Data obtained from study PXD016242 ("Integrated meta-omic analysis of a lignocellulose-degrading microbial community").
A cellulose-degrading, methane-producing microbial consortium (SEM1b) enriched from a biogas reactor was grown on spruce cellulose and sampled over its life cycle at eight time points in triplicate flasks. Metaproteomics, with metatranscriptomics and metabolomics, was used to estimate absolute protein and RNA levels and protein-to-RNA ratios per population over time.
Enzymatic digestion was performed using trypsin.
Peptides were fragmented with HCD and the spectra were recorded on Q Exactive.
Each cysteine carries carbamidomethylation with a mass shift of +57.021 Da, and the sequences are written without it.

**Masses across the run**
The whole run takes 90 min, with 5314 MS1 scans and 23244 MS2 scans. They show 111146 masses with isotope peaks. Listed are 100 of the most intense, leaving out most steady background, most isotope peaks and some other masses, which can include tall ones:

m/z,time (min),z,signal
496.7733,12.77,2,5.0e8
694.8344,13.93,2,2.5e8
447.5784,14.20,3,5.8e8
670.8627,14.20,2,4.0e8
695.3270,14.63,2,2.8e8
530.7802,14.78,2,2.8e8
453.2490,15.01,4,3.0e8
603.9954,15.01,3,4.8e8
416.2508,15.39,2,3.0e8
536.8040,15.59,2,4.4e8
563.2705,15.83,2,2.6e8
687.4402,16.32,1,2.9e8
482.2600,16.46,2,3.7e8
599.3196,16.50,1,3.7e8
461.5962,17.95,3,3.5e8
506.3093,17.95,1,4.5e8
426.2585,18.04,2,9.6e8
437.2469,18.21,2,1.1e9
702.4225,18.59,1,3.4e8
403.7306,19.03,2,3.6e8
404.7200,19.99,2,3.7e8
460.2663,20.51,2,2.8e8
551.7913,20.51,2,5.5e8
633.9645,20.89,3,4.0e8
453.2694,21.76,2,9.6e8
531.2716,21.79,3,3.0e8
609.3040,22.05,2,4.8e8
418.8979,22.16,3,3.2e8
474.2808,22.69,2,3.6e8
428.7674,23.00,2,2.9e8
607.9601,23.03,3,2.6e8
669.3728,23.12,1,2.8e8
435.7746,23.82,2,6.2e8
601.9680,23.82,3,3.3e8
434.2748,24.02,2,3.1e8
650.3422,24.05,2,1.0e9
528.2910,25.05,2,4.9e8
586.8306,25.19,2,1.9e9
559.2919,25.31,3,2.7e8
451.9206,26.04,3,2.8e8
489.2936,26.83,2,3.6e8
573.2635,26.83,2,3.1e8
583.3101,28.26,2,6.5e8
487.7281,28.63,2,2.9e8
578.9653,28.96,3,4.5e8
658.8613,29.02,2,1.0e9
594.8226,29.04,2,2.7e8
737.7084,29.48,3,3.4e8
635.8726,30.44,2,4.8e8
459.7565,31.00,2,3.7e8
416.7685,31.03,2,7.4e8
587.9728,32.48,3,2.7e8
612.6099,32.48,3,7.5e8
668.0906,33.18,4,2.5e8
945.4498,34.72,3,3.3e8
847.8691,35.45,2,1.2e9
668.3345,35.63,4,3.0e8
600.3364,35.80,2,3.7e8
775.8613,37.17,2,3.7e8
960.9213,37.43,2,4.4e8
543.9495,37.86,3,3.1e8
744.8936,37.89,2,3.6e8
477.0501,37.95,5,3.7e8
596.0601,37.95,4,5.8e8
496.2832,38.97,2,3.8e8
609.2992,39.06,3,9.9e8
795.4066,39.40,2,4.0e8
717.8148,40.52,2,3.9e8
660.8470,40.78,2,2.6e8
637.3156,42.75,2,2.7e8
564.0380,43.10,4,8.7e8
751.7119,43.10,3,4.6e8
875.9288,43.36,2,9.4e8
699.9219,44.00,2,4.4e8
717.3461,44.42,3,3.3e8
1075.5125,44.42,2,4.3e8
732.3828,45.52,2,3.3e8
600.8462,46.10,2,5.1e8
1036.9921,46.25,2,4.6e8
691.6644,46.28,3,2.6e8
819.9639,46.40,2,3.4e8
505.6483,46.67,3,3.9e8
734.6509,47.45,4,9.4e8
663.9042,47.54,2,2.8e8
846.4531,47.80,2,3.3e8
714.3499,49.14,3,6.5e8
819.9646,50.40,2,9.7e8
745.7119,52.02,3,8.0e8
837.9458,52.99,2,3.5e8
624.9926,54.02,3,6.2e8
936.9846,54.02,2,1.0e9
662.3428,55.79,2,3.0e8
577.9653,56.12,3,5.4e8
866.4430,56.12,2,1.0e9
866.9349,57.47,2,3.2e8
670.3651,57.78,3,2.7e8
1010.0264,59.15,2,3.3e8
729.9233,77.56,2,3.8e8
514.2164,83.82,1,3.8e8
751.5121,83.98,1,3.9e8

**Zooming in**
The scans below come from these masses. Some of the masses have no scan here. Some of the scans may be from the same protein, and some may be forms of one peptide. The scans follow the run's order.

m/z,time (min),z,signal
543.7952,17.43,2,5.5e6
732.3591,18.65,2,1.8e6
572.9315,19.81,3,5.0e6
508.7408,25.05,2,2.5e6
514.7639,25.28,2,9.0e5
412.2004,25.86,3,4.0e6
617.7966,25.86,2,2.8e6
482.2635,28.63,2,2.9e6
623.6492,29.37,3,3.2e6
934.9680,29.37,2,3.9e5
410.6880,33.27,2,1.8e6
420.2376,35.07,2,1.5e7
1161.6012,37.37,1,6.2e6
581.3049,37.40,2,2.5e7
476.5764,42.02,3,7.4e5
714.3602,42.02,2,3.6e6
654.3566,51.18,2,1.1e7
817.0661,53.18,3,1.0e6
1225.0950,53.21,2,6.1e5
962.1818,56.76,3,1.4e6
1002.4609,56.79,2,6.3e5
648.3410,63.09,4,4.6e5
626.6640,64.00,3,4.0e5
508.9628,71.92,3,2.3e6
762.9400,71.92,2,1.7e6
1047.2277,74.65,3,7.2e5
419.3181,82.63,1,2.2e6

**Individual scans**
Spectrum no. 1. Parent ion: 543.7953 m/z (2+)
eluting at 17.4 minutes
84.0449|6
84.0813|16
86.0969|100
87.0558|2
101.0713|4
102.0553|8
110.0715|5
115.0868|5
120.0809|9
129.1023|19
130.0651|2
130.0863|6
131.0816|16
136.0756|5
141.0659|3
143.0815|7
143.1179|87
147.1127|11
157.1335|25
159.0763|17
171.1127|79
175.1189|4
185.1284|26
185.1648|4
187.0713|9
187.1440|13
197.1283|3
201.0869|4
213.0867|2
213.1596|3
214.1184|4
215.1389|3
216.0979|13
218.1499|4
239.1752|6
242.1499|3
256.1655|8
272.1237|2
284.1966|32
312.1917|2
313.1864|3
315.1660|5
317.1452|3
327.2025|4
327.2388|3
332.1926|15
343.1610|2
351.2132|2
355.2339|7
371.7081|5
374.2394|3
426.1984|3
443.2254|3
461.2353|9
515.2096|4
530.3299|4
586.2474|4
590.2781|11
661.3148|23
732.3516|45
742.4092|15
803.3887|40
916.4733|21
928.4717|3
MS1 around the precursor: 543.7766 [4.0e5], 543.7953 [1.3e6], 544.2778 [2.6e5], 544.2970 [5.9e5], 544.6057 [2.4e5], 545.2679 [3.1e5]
Candidate peptides:
1. AVLAAAEENAK	99%
Protein: Putative Zn-dependent protease (Cst_c15280, L7VK57, Thermoclostridium stercorarium)
Labelled peaks: 86.0969 (imm L/I) | 143.1179 (a2) | 171.1127 (b2) | 732.3516 (y7) | 803.3887 (y8) | 284.1966 (b3) | 185.1284 (int(LA)) | 157.1335 (int(LA-CO)) | 661.3148 (y6) | 916.4733 (y9) | 129.1023 (y1-H2O) | 84.0813 (imm K-NH3) | 332.1926 (y3) | 590.2781 (y5) | 147.1127 (y1) | 461.2353 (y4) | 102.0553 (imm E) | 256.1655 (int(LAA)) | 143.0815 (int(AA)) | 355.2339 (b4) | 84.0449 (imm E-H2O) | 130.0863 (y1-NH3) | 315.1660 (y3-NH3) | 115.0868 (int(AA-CO)) | 218.1499 (y2) | 327.2025 (int(LAAA)) | 201.0869 (int(AE)) | 214.1184 (int(AAA)) | 185.1648 (int(VL-CO)) | 213.1596 (int(VL)) | 327.2388 (a4) | 443.2254 (y4-H2O) | 87.0558 (imm N) | 272.1237 (int(AAE)) | 343.1610 (int(AAAE))

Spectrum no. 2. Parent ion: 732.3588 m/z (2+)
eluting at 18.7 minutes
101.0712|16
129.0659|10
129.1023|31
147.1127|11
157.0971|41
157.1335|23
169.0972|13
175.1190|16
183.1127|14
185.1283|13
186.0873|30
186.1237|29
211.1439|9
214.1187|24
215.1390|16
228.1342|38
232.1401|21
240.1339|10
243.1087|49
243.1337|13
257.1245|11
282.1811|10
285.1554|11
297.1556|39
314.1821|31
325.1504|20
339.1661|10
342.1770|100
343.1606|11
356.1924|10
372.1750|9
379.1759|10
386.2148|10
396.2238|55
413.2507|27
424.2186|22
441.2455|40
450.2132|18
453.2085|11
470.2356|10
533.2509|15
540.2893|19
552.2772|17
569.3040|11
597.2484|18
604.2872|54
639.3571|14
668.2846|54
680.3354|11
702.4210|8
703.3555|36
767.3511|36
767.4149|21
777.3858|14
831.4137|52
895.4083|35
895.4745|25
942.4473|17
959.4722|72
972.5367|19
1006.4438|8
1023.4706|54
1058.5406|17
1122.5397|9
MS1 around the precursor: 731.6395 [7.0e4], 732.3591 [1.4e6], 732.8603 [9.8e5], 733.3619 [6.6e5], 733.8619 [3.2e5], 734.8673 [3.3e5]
Candidate peptides:
1. VGANVQQVAM[Oxidation]AM[Oxidation]GR	99%
Protein: UDP-glucose 6-dehydrogenase (Cthe_1352, A3DF55, Acetivibrio thermocellus)
Labelled peaks: 342.1770 (b4) | 959.4722 (y9-CH4SO) | 668.2846 (y6) | 1023.4706 (y9) | 604.2872 (y6-CH4SO) | 831.4137 (y8-CH4SO) | 243.1087 (int(GAN)) | 157.0971 (b2) | 441.2455 (b5) | 228.1342 (b3) | 703.3555 (y7-CH4SO) | 767.3511 (y7) | 895.4083 (y8) | 129.1023 (a2) | 314.1821 (a4) | 413.2507 (a5) | 424.2186 (b5-NH3) | 232.1401 (y2) | 325.1504 (b4-NH3) | 450.2132 (y4) | 597.2484 (y5) | 552.2772 (b6-NH3) | 1058.5406 (y10-CH4SO) | 175.1190 (y1) | 101.0712 (imm Q) | 533.2509 (y5-CH4SO) | 680.3354 (b7-NH3) | 285.1554 (int(ANV)) | 569.3040 (b6) | 386.2148 (y4-CH4SO) | 356.1924 (int(VQQ)) | 470.2356 (int(NVQQ)) | 379.1759 (y3) | 1122.5397 (y10) | 1006.4438 (y9-NH3)

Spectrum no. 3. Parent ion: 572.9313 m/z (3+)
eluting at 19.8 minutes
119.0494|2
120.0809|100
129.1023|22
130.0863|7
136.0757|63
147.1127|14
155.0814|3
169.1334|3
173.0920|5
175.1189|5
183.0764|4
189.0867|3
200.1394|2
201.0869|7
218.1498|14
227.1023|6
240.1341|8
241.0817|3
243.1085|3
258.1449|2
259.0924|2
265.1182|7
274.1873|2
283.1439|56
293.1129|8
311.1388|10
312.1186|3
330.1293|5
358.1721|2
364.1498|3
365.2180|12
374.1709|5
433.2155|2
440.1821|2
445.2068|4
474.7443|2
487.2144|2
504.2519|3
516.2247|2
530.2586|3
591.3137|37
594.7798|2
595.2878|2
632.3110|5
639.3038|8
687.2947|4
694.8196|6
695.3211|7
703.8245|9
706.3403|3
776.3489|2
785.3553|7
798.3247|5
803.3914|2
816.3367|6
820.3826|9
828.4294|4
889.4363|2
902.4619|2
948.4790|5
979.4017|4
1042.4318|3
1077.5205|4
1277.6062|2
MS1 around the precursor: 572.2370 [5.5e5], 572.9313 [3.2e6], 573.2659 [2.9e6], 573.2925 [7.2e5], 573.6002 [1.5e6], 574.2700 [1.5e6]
Candidate peptides: unknown

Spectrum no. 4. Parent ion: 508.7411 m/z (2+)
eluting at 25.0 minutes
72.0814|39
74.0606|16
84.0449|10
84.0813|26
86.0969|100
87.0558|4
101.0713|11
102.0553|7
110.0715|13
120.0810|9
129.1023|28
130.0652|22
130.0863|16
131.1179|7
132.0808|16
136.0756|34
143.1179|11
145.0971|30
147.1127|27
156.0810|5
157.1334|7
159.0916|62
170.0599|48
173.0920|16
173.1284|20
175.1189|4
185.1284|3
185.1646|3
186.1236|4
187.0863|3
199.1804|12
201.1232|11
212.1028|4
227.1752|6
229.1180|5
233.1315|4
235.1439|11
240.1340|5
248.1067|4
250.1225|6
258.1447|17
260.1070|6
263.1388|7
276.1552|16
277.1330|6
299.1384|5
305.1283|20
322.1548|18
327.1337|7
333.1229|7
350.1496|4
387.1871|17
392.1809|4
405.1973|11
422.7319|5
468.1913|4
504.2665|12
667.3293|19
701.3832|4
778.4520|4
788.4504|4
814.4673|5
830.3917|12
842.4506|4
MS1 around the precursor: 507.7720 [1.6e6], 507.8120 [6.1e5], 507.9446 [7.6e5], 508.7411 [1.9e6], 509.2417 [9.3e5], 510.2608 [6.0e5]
Candidate peptides:
1. WYYVEEK	99%
Protein: Histidine--tRNA ligase (hisS, L7VQ43, Thermoclostridium stercorarium)
Labelled peaks: 159.0916 (imm W) | 72.0814 (imm V) | 136.0756 (imm Y) | 129.1023 (y1-H2O) | 147.1127 (y1) | 84.0813 (imm K-NH3) | 667.3293 (y5) | 322.1548 (a2) | 258.1447 (y2-H2O) | 387.1871 (y3-H2O) | 276.1552 (y2) | 130.0863 (y1-NH3) | 830.3917 (y6) | 504.2665 (y4) | 405.1973 (y3) | 84.0449 (imm E-H2O) | 102.0553 (imm E) | 350.1496 (b2) | 392.1809 (int(YVE))

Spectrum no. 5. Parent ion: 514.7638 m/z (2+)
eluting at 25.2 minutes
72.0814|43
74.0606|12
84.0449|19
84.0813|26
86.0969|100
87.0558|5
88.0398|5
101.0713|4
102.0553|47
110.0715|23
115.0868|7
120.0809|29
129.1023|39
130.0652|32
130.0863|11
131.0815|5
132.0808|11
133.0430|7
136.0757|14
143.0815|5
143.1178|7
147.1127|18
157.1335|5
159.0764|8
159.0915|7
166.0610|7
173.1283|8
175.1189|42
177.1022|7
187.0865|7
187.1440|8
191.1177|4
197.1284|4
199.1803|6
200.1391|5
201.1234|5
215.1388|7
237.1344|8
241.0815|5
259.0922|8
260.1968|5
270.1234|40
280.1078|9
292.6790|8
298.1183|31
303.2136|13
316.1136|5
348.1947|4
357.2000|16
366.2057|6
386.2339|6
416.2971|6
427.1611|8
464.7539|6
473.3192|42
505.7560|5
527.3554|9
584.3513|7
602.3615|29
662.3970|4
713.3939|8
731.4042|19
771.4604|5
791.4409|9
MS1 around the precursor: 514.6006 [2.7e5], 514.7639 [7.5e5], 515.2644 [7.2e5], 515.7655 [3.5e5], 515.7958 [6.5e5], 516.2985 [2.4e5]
Candidate peptides:
1. [Gln->pyro-Glu]-QWEEGLKR	99%
Protein: Aminomethyltransferase (gcvT, A0A1H2VIG7, Tepidimicrobium xylanilyticum)
Labelled peaks: 86.0969 (imm L/I) | 102.0553 (imm E) | 473.3192 (y4) | 175.1189 (y1) | 270.1234 (a2) | 298.1183 (b2) | 602.3615 (y5) | 84.0813 (imm K-NH3) | 84.0449 (a1) | 731.4042 (y6) | 357.2000 (y6-H2O++) | 303.2136 (y2) | 280.1078 (b2-H2O) | 292.6790 (y5-H2O++) | 427.1611 (b3) | 713.3939 (y6-H2O) | 259.0922 (int(EE)) | 584.3513 (y5-H2O) | 159.0915 (imm W) | 366.2057 (y6++) | 416.2971 (y3) | 316.1136 (int(EEG)) | 505.7560 (parent-H2O++) | 241.0815 (int(EE-H2O)) | 101.0713 (imm Q)

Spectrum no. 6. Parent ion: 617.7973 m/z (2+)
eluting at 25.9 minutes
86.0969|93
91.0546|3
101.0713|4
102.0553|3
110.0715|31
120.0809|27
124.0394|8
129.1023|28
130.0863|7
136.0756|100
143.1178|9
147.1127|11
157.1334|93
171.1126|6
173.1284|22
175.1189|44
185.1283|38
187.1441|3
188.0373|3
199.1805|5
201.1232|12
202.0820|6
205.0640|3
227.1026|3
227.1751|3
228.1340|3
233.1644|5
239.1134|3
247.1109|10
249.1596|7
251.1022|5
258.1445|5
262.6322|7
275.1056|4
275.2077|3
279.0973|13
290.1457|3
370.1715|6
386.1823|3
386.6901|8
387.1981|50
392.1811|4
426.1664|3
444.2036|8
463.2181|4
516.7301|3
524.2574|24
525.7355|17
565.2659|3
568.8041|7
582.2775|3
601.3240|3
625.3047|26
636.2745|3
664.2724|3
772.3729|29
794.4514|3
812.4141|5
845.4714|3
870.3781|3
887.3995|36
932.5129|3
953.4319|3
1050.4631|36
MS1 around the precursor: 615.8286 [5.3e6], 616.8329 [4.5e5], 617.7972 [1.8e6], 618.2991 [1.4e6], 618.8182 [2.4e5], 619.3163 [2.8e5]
Candidate peptides:
1. ALYDFTHPDR	99%
Protein: UDP-glucose 6-dehydrogenase (Cthe_1352, A3DF55, Acetivibrio thermocellus)
Labelled peaks: 136.0756 (imm Y) | 86.0969 (imm L/I) | 157.1334 (a2) | 387.1981 (y3) | 175.1189 (y1) | 185.1283 (b2) | 887.3995 (y7) | 1050.4631 (y8) | 110.0715 (imm H) | 772.3729 (y6) | 120.0809 (imm F) | 625.3047 (y5) | 524.2574 (y4) | 525.7355 (y8++) | 279.0973 (int(YD)) | 444.2036 (y7++) | 386.6901 (y6++) | 370.1715 (y3-NH3) | 251.1022 (int(YD-CO)) | 392.1811 (int(LYD)) | 463.2181 (b4) | 516.7301 (y8-H2O++) | 290.1457 (y2) | 239.1134 (int(TH)) | 426.1664 (int(YDF)) | 582.2775 (y9++) | 870.3781 (y7-NH3) | 386.1823 (int(FTH))

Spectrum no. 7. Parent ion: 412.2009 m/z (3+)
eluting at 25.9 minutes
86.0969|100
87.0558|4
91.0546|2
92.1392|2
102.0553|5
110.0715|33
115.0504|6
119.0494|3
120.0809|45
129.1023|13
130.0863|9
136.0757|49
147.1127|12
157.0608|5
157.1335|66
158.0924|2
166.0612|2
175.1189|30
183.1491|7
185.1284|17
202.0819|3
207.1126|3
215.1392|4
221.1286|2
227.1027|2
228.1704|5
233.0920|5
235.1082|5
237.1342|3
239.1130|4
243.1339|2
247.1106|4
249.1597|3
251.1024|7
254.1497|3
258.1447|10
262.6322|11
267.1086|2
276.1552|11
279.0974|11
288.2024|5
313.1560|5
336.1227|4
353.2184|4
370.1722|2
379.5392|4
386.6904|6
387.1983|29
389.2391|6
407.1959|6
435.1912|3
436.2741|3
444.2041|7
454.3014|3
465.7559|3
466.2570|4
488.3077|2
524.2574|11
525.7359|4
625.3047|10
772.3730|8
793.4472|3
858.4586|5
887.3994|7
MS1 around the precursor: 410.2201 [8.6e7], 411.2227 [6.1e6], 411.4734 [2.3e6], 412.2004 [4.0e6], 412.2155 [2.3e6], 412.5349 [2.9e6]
Same neutral mass as scan 6, at another charge and at about the same time. The peaks in common include that scan's y3, y4, y5, y6, y6++, y7, y7++ and y8++.
Candidate peptides:
1. ALYDFTHPDR	99%
Protein: UDP-glucose 6-dehydrogenase (Cthe_1352, A3DF55, Acetivibrio thermocellus)
Labelled peaks: 86.0969 (imm L/I) | 157.1335 (a2) | 136.0757 (imm Y) | 120.0809 (imm F) | 110.0715 (imm H) | 175.1189 (y1) | 387.1983 (y3) | 185.1284 (b2) | 279.0974 (int(YD)) | 524.2574 (y4) | 262.6322 (y4++) | 625.3047 (y5) | 772.3730 (y6) | 251.1024 (int(YD-CO)) | 887.3994 (y7) | 444.2041 (y7++) | 386.6904 (y6++) | 313.1560 (y5++) | 525.7359 (y8++) | 239.1130 (int(TH)) | 370.1722 (y3-NH3) | 158.0924 (y1-NH3)

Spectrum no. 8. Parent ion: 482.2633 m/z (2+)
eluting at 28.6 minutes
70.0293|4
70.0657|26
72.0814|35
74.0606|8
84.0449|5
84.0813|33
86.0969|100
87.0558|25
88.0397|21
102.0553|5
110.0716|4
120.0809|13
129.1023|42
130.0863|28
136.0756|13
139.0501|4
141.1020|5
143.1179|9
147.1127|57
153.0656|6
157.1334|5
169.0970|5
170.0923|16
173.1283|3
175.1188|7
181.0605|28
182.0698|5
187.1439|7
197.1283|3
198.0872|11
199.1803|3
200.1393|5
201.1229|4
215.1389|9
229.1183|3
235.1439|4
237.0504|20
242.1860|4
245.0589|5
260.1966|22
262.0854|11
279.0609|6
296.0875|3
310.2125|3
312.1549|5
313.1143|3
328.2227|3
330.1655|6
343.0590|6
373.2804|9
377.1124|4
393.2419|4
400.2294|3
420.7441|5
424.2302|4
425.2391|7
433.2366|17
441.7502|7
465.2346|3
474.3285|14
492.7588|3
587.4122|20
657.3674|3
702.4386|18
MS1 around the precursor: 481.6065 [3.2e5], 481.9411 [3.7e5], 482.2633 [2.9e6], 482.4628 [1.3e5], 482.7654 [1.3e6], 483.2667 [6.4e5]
Candidate peptides:
1. NM[Oxidation]DLTLLK	99%
Protein: UDP-glucose 6-dehydrogenase (Cthe_1352, A3DF55, Acetivibrio thermocellus)
Labelled peaks: 86.0969 (imm L/I) | 147.1127 (y1) | 129.1023 (y1-H2O) | 84.0813 (imm K-NH3) | 130.0863 (y1-NH3) | 87.0558 (a1) | 260.1966 (y2) | 88.0397 (imm D) | 587.4122 (y5) | 702.4386 (y6) | 474.3285 (y4) | 198.0872 (b2-CH4SO) | 262.0854 (b2) | 373.2804 (y3) | 215.1389 (int(LT)) | 74.0606 (imm T) | 187.1439 (int(LT-CO)) | 425.2391 (y7++) | 330.1655 (int(DLT)) | 245.0589 (b2-NH3) | 312.1549 (int(DLT-H2O)) | 377.1124 (b3) | 242.1860 (y2-H2O) | 393.2419 (y7-CH4SO++) | 201.1229 (int(DL-CO)) | 310.2125 (int(LTL-H2O)) | 229.1183 (int(DL)) | 313.1143 (b3-CH4SO) | 328.2227 (int(LTL)) | 197.1283 (int(LT-H2O))

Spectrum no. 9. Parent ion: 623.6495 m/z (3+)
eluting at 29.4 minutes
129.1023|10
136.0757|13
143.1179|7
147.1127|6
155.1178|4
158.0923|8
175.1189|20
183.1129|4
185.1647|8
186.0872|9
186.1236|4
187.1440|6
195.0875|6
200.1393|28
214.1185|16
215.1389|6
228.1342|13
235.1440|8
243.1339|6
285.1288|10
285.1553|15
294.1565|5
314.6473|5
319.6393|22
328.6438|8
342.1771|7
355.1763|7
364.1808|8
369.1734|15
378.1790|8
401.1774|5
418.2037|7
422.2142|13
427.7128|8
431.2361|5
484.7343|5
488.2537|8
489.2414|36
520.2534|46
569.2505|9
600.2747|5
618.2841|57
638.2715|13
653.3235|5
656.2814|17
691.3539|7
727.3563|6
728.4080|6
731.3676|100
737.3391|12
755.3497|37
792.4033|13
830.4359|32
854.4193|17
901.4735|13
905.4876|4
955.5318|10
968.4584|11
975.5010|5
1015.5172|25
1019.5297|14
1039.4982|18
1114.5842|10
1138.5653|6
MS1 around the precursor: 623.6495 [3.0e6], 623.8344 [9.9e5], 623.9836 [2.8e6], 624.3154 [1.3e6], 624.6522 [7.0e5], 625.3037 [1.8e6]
Candidate peptides:
1. HGVQM[Oxidation]SVVNAVIEANER	99%
Protein: UDP-glucose 6-dehydrogenase (Cthe_1352, A3DF55, Acetivibrio thermocellus)
Labelled peaks: 731.3676 (y6) | 618.2841 (y5) | 520.2534 (b10++) | 755.3497 (b7) | 489.2414 (y4) | 830.4359 (y7) | 200.1393 (int(VQ-CO)) | 1015.5172 (y9) | 319.6393 (b6-H2O++) | 175.1189 (y1) | 1039.4982 (b10) | 854.4193 (b8) | 656.2814 (b6) | 214.1185 (int(VN)) | 369.1734 (b7-H2O++) | 285.1553 (int(GVQ)) | 638.2715 (b6-H2O) | 901.4735 (y8) | 228.1342 (int(VQ)) | 422.2142 (b4) | 737.3391 (b7-H2O) | 968.4584 (b9) | 1114.5842 (y10) | 285.1288 (b5++) | 186.0872 (int(NA)) | 569.2505 (b5) | 328.6438 (b6++) | 378.1790 (b7++) | 427.7128 (b8++) | 158.0923 (y1-NH3) | 691.3539 (b7-CH4SO) | 418.2037 (y3) | 243.1339 (int(IE)) | 1138.5653 (b11) | 215.1389 (int(IE-CO)) | 727.3563 (a7) | 195.0875 (b2) | 484.7343 (b9++) | 600.2747 (y5-H2O) | 294.1565 (b3) | 401.1774 (y3-NH3) | 975.5010 (b10-CH4SO) | 186.1236 (int(VN-CO))

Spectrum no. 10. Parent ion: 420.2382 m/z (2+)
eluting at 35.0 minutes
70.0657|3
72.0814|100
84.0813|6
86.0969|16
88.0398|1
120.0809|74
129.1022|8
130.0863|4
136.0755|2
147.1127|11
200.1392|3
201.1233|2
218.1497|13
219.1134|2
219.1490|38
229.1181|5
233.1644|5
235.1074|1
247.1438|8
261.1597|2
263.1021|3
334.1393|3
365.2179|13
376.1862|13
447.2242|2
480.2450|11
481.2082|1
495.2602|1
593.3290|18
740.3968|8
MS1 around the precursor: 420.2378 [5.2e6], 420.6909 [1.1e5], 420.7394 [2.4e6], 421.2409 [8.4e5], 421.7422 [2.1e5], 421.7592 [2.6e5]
Candidate peptides:
1. VFIDFAK	99%
Protein: Putative Zn-dependent protease (Cst_c15280, L7VK57, Thermoclostridium stercorarium)
Labelled peaks: 72.0814 (imm V) | 120.0809 (imm F) | 219.1490 (a2) | 593.3290 (y5) | 86.0969 (imm L/I) | 218.1497 (y2) | 365.2179 (y3) | 376.1862 (int(FID)) | 147.1127 (y1) | 480.2450 (y4) | 129.1022 (y1-H2O) | 247.1438 (b2) | 740.3968 (y6) | 84.0813 (imm K-NH3) | 233.1644 (int(FI-CO)) | 229.1181 (int(ID)) | 130.0863 (y1-NH3) | 263.1021 (int(DF)) | 334.1393 (int(DFA)) | 200.1392 (y2-H2O) | 261.1597 (int(FI)) | 219.1134 (int(FA)) | 201.1233 (y2-NH3) | 447.2242 (int(IDFA)) | 235.1074 (int(DF-CO)) | 88.0398 (imm D)

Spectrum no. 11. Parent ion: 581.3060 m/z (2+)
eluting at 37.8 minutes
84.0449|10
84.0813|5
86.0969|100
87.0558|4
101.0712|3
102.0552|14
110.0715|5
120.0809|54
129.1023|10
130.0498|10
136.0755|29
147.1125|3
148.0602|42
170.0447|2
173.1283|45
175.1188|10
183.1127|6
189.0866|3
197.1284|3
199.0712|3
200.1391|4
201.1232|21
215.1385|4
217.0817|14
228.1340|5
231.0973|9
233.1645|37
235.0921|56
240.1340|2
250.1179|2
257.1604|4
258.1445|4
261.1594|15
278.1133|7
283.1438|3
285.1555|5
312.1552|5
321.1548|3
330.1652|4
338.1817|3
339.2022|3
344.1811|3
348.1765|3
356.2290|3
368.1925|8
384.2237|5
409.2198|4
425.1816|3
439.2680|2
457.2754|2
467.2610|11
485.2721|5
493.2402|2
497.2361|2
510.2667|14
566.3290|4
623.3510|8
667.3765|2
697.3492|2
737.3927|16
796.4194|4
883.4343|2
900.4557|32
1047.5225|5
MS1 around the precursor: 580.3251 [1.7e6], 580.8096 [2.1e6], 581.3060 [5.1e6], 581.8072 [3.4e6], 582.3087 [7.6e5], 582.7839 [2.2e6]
Candidate peptides:
1. LFYNITAYR picked at isotope +1	90%
Protein: Histidine--tRNA ligase (hisS, L7VQ43, Thermoclostridium stercorarium)
Labelled peaks: 86.0969 (imm L/I) | 120.0809 (imm F) | 233.1645 (a2) | 900.4557 (y7) | 136.0755 (imm Y) | 737.3927 (y6) | 261.1594 (b2) | 510.2667 (y4) | 175.1188 (y1) | 623.3510 (y5) | 278.1133 (int(YN)) | 228.1340 (int(NI)) | 1047.5225 (y8) | 200.1391 (int(NI-CO)) | 87.0558 (imm N) | 409.2198 (y3) | 215.1385 (int(IT)) | 321.1548 (y2-NH3) | 338.1817 (y2) | 197.1284 (int(IT-H2O)) | 425.1816 (int(FYN)) | 250.1179 (int(YN-CO)) | 493.2402 (y4-NH3) | 883.4343 (y7-NH3)

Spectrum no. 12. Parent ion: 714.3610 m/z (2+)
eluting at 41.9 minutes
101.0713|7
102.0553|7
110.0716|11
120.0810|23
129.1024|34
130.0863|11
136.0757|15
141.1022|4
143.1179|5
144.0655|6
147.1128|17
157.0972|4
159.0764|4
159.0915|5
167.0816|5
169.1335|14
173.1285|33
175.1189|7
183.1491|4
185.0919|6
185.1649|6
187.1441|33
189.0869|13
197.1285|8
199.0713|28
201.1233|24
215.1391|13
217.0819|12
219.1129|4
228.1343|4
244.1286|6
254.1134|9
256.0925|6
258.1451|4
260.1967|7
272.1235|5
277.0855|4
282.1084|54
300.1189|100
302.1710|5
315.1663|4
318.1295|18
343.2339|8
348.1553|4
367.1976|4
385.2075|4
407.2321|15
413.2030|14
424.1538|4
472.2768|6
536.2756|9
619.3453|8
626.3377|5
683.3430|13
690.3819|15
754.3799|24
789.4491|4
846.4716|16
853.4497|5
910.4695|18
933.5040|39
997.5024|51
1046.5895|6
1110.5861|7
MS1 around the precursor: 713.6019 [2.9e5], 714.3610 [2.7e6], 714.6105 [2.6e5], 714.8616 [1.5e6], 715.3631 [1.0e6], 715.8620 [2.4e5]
Candidate peptides:
1. DTTISGVAFEM[Oxidation]LK	99%
Protein: Putative Zn-dependent protease (Cst_c15280, L7VK57, Thermoclostridium stercorarium)
Labelled peaks: 300.1189 (b3-H2O) | 997.5024 (y9) | 933.5040 (y9-CH4SO) | 129.1024 (y1-H2O) | 173.1285 (int(IS-CO)) | 187.1441 (int(TI-CO)) | 199.0713 (b2-H2O) | 201.1233 (int(IS)) | 754.3799 (y6) | 120.0810 (imm F) | 318.1295 (b3) | 910.4695 (y8) | 147.1128 (y1) | 846.4716 (y8-CH4SO) | 690.3819 (y6-CH4SO) | 407.2321 (y3) | 413.2030 (b4-H2O) | 683.3430 (y5) | 215.1391 (int(TI)) | 189.0869 (a2) | 217.0819 (b2) | 130.0863 (y1-NH3) | 536.2756 (y4) | 619.3453 (y5-CH4SO) | 197.1285 (int(TI-H2O)) | 343.2339 (y3-CH4SO) | 102.0553 (imm E) | 260.1967 (y2) | 1110.5861 (y10) | 1046.5895 (y10-CH4SO) | 244.1286 (int(SGV)) | 472.2768 (y4-CH4SO) | 853.4497 (y7) | 302.1710 (int(TIS)) | 258.1451 (int(ISG)) | 219.1129 (int(AF)) | 789.4491 (y7-CH4SO) | 315.1663 (int(SGVA)) | 228.1343 (int(GVA)) | 348.1553 (int(AFE)) | 424.1538 (int(FEM[Oxidation])) | 157.0972 (int(GV)) | 277.0855 (int(EM[Oxidation]))

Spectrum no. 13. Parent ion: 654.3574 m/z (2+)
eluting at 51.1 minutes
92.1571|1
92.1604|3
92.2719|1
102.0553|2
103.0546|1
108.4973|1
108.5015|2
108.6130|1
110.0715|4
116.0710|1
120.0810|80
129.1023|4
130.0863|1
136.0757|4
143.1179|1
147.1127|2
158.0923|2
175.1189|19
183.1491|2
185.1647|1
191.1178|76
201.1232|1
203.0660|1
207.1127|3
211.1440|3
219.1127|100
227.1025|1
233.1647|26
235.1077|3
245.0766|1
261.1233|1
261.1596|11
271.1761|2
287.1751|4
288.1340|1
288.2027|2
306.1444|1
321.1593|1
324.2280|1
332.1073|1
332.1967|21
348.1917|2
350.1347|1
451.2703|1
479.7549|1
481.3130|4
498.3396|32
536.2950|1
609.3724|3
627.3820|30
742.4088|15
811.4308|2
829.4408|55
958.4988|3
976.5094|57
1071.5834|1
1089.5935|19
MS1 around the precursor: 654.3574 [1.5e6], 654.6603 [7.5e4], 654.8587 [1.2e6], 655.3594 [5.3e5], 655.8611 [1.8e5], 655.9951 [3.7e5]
Candidate peptides:
1. AFLFSDEPLIR	99%
Protein: Putative Zn-dependent protease (Cst_c15280, L7VK57, Thermoclostridium stercorarium)
Labelled peaks: 219.1127 (b2) | 120.0810 (imm F) | 191.1178 (a2) | 976.5094 (y8) | 829.4408 (y7) | 498.3396 (y4) | 627.3820 (y5) | 233.1647 (int(FL-CO)) | 332.1967 (b3) | 1089.5935 (y9) | 175.1189 (y1) | 742.4088 (y6) | 261.1596 (int(FL)) | 481.3130 (y4-NH3) | 609.3724 (y5-H2O) | 235.1077 (int(FS)) | 958.4988 (y8-H2O) | 211.1440 (int(PL)) | 207.1127 (int(FS-CO)) | 288.2027 (y2) | 102.0553 (imm E) | 811.4308 (y7-H2O) | 271.1761 (y2-NH3) | 183.1491 (int(PL-CO)) | 348.1917 (int(LFS)) | 158.0923 (y1-NH3) | 350.1347 (int(FSD)) | 227.1025 (int(EP)) | 245.0766 (int(DE)) | 324.2280 (int(PLI)) | 536.2950 (y9-H2O++) | 332.1073 (int(SDE)) | 479.7549 (y8-H2O++) | 203.0660 (int(SD)) | 1071.5834 (y9-H2O)

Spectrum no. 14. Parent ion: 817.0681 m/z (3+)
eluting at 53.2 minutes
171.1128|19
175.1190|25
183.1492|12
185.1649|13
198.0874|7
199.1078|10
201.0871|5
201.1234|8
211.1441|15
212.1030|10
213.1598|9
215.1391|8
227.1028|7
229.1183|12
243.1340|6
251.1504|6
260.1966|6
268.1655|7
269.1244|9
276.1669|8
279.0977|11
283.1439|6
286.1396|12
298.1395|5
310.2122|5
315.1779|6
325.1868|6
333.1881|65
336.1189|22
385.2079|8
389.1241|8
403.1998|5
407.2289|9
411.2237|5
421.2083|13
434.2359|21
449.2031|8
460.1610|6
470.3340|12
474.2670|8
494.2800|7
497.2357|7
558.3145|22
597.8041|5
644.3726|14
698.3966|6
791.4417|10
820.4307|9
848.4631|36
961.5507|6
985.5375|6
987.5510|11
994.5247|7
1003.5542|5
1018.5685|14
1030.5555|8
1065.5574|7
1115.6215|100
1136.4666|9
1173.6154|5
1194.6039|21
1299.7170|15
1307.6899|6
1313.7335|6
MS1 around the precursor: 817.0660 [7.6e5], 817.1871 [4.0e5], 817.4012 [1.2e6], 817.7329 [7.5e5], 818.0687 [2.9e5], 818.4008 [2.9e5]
Candidate peptides:
1. YDGLVEACGGNPTPGIGFALGVER	90%
Protein: Histidine--tRNA ligase (hisS, L7VQ43, Thermoclostridium stercorarium)
Labelled peaks: 1115.6215 (y11) | 848.4631 (y8) | 175.1190 (y1) | 336.1189 (b3) | 558.3145 (y11++) | 644.3726 (y6) | 1018.5685 (y10) | 421.2083 (a4) | 286.1396 (int(DGL)) | 279.0977 (b2) | 791.4417 (y7) | 1136.4666 (b11) | 269.1244 (int(GNP)) | 389.1241 (int(CGGN)) | 449.2031 (b4) | 385.2079 (int(DGLV)) | 268.1655 (int(PGI)) | 325.1868 (int(PGIG)) | 1313.7335 (y13) | 961.5507 (y9)

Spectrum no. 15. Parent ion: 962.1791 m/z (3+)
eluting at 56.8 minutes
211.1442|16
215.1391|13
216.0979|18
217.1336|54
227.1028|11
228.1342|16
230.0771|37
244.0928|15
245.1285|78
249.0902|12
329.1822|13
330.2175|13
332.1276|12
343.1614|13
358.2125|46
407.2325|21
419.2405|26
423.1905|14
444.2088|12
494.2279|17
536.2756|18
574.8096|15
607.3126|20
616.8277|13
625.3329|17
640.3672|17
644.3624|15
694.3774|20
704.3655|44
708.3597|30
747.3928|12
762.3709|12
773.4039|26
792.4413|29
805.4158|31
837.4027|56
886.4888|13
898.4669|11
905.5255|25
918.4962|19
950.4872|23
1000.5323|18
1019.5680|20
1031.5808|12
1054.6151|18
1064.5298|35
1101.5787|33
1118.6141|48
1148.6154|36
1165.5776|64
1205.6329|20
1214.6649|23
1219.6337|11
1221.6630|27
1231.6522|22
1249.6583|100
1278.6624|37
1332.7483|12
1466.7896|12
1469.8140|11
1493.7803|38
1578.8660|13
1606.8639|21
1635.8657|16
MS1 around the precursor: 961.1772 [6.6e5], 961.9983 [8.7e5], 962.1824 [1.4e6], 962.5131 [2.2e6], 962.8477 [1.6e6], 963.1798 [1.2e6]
Candidate peptides: not identified

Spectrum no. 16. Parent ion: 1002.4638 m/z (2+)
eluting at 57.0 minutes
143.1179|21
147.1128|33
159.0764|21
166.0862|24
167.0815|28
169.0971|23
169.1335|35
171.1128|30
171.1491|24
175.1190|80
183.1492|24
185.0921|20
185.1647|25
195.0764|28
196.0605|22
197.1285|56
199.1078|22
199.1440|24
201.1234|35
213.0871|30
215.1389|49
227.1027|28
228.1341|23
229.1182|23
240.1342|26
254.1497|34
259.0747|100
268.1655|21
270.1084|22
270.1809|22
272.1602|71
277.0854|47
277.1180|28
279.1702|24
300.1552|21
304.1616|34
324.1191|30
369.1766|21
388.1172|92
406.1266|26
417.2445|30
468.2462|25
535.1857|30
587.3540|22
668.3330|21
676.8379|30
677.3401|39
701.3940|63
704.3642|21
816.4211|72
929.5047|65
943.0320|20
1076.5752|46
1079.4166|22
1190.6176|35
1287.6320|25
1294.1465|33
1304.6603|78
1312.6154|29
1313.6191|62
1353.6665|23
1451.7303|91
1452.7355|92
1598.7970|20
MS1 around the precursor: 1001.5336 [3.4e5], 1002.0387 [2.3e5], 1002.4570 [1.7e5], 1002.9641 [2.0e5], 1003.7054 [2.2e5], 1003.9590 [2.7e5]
Candidate peptides:
1. EM[Oxidation]EFFNNFIDNGLIER	99%
Protein: Asparagine--tRNA ligase (asnS, L7VIQ9, Thermoclostridium stercorarium)
Labelled peaks: 259.0747 (b2-H2O) | 1452.7355 (y12 isotope) | 388.1172 (b3-H2O) | 1451.7303 (y12) | 175.1190 (y1) | 1304.6603 (y11) | 816.4211 (y7) | 929.5047 (y8) | 701.3940 (y6) | 277.0854 (b2) | 1076.5752 (y9) | 1190.6176 (y10) | 201.1234 (int(ID-CO)) | 304.1616 (y2) | 417.2445 (y3) | 213.0871 (b2-CH4SO) | 171.1128 (int(GL)) | 535.1857 (b4-H2O) | 277.1180 (int(EF)) | 406.1266 (b3) | 1287.6320 (y11-NH3) | 229.1182 (int(ID)) | 587.3540 (y5) | 143.1179 (int(GL-CO)) | 1598.7970 (y13)

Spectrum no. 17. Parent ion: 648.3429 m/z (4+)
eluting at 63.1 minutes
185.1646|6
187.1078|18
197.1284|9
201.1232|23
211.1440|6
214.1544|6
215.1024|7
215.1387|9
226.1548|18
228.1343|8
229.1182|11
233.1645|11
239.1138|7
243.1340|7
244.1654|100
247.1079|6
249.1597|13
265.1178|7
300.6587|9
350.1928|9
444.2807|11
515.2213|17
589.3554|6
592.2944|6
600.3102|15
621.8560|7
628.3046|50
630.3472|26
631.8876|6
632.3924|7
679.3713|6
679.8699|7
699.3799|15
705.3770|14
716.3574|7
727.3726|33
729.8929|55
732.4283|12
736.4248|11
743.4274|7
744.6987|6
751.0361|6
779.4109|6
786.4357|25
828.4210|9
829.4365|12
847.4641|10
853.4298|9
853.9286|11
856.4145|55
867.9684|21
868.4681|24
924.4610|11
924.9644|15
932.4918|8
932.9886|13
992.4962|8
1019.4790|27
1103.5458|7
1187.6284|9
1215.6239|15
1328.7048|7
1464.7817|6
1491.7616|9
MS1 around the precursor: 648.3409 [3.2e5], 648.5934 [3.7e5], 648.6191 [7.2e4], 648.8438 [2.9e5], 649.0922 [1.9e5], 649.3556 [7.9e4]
Candidate peptides:
1. NDRELVEYITDRLTEIGESLPK	99%
Protein: Putative transketolase (COPRO5265_0387, B5Y7K6, Coprothermobacter proteolyticus)
Labelled peaks: 244.1654 (y2) | 856.4145 (b7) | 729.8929 (y13++) | 628.3046 (b5) | 727.3726 (b6) | 1019.4790 (b8) | 630.3472 (y6) | 786.4357 (y14++) | 868.4681 (y15++ isotope) | 201.1232 (int(SL)) | 867.9684 (y15++) | 226.1548 (y2-H2O) | 515.2213 (b4) | 924.9644 (b15++ isotope) | 699.3799 (a6) | 600.3102 (a5) | 932.9886 (y16++ isotope) | 924.4610 (b15++) | 229.1182 (int(VE)) | 444.2807 (y4) | 215.1387 (int(IT)) | 197.1284 (int(IT-H2O)) | 828.4210 (a7) | 932.4918 (y16++) | 743.4274 (y7) | 716.3574 (b18+++) | 243.1340 (int(EL)) | 679.8699 (y12++ isotope) | 621.8560 (y11++) | 679.3713 (y12++) | 211.1440 (int(LP))

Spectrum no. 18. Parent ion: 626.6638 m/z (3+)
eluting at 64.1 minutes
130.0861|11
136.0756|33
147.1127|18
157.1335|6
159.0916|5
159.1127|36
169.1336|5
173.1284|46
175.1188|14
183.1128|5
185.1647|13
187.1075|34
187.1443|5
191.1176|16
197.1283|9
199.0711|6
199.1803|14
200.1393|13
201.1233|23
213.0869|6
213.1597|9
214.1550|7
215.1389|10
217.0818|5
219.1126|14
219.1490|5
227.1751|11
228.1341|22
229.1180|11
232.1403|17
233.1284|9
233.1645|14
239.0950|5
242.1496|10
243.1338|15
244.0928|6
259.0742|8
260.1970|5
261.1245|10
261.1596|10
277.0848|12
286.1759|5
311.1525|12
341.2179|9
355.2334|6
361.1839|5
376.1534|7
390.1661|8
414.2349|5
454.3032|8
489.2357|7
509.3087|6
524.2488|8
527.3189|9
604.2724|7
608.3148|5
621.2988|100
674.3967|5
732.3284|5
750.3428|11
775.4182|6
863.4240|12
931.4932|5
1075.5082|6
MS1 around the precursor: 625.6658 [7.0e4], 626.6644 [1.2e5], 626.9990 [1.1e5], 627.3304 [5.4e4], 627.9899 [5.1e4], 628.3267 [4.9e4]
Candidate peptides: unknown

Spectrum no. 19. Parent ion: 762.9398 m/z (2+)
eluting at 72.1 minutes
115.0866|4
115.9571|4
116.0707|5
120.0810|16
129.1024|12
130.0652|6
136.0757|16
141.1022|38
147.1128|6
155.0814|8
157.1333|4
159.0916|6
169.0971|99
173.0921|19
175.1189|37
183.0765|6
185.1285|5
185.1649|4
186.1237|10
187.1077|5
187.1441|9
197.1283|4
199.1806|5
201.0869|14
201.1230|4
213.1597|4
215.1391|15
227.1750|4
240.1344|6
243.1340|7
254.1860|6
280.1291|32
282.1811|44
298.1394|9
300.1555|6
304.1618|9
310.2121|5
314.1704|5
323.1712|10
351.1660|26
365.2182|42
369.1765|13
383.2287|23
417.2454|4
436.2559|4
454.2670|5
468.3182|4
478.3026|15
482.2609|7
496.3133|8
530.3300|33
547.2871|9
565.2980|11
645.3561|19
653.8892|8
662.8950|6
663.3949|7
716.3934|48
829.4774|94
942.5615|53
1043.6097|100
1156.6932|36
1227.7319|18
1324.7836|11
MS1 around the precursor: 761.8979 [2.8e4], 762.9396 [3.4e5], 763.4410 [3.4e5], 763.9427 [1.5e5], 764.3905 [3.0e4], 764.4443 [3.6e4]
Candidate peptides:
1. EAPALTIIADLIER	99%
Protein: UDP-glucose 6-dehydrogenase (Cthe_1352, A3DF55, Acetivibrio thermocellus)
Labelled peaks: 1043.6097 (y9) | 169.0971 (int(AP)) | 829.4774 (y7) | 942.5615 (y8) | 716.3934 (y6) | 282.1811 (int(PAL)) | 141.1022 (int(AP-CO)) | 175.1189 (y1) | 1156.6932 (y10) | 530.3300 (y4) | 280.1291 (b3-H2O) | 351.1660 (b4-H2O) | 383.2287 (int(PALT)) | 645.3561 (y5) | 173.0921 (a2) | 1227.7319 (y11) | 215.1391 (int(LT)) | 201.0869 (b2) | 369.1765 (b4) | 565.2980 (b6-H2O) | 1324.7836 (y12) | 298.1394 (b3) | 187.1441 (int(LT-CO)) | 304.1618 (y2) | 496.3133 (int(PALTI)) | 653.8892 (y12-H2O++) | 482.2609 (b5) | 663.3949 (y12++ isotope) | 243.1340 (int(IE)) | 183.0765 (b2-H2O) | 662.8950 (y12++) | 300.1555 (int(IAD)) | 240.1344 (int(APA)) | 185.1285 (int(AL)) | 454.2670 (a5) | 199.1806 (int(II-CO)) | 197.1283 (int(LT-H2O)) | 157.1333 (int(AL-CO)) | 227.1750 (int(II)) | 417.2454 (y3)

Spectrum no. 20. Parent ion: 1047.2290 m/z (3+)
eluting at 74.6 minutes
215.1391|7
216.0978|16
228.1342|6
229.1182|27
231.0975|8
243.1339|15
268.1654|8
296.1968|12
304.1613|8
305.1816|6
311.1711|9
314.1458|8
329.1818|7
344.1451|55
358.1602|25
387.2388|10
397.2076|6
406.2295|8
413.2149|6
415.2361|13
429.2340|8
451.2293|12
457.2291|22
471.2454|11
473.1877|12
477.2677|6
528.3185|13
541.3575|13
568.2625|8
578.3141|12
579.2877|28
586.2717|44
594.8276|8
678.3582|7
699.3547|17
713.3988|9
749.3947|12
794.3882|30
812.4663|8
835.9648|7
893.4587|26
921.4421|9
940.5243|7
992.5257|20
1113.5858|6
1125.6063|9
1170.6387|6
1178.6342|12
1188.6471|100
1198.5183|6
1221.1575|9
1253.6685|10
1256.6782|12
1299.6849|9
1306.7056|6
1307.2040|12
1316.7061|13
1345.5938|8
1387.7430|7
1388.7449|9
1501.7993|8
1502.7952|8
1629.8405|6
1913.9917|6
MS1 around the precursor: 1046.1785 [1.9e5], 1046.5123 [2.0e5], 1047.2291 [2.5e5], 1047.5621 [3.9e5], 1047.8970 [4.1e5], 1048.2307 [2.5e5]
Candidate peptides: unassigned

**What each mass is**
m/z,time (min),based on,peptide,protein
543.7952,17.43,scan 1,AVLAAAEENAK,Putative Zn-dependent protease (L7VK57)
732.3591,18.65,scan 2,VGANVQQVAM[Oxidation]AM[Oxidation]GR,UDP-glucose 6-dehydrogenase (A3DF55)
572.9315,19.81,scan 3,unknown,-
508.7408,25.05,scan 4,WYYVEEK,hisS
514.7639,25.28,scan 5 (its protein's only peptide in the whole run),[Gln->pyro-Glu]-QWEEGLKR,gcvT (rests on one peptide)
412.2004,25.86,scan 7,ALYDFTHPDR,UDP-glucose 6-dehydrogenase (A3DF55)
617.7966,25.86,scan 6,ALYDFTHPDR,UDP-glucose 6-dehydrogenase (A3DF55)
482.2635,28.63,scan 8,NM[Oxidation]DLTLLK,UDP-glucose 6-dehydrogenase (A3DF55)
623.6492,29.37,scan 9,HGVQM[Oxidation]SVVNAVIEANER,UDP-glucose 6-dehydrogenase (A3DF55)
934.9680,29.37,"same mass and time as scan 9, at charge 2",HGVQM[Oxidation]SVVNAVIEANER,UDP-glucose 6-dehydrogenase (A3DF55)
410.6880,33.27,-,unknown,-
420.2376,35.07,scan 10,VFIDFAK,Putative Zn-dependent protease (L7VK57)
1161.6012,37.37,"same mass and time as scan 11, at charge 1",LFYNITAYR picked at isotope +1,hisS
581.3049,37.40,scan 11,LFYNITAYR picked at isotope +1,hisS
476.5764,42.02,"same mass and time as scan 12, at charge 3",DTTISGVAFEM[Oxidation]LK,Putative Zn-dependent protease (L7VK57)
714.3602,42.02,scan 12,DTTISGVAFEM[Oxidation]LK,Putative Zn-dependent protease (L7VK57)
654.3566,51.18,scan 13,AFLFSDEPLIR,Putative Zn-dependent protease (L7VK57)
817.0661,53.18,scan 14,YDGLVEACGGNPTPGIGFALGVER,hisS
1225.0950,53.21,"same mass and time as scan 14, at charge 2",YDGLVEACGGNPTPGIGFALGVER,hisS
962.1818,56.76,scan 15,unknown,-
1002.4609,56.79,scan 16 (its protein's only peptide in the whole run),EM[Oxidation]EFFNNFIDNGLIER,asnS (rests on one peptide)
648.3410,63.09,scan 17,NDRELVEYITDRLTEIGESLPK,Putative transketolase (B5Y7K6)
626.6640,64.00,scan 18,unknown,-
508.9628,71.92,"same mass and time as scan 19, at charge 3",EAPALTIIADLIER,UDP-glucose 6-dehydrogenase (A3DF55)
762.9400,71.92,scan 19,EAPALTIIADLIER,UDP-glucose 6-dehydrogenase (A3DF55)
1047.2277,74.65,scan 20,unknown,-
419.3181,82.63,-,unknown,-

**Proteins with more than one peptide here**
- Scans 1, 10, 12 and 13: 4 peptides of Putative Zn-dependent protease (Cst_c15280, L7VK57, Thermoclostridium stercorarium). These scans cover residues 72-82, 116-122, 335-345 and 406-418 of its 459 residues.
- Scans 2, 6, 7, 8, 9 and 19: 5 peptides of UDP-glucose 6-dehydrogenase (Cthe_1352, A3DF55, Acetivibrio thermocellus). These scans cover residues 165-174, 238-251, 285-301, 338-351 and 404-411 of its 443 residues.
- Scans 4, 11 and 14: 3 peptides of Histidine--tRNA ligase (hisS, L7VQ43, Thermoclostridium stercorarium). These scans cover residues 20-26, 104-112 and 286-309 of its 425 residues.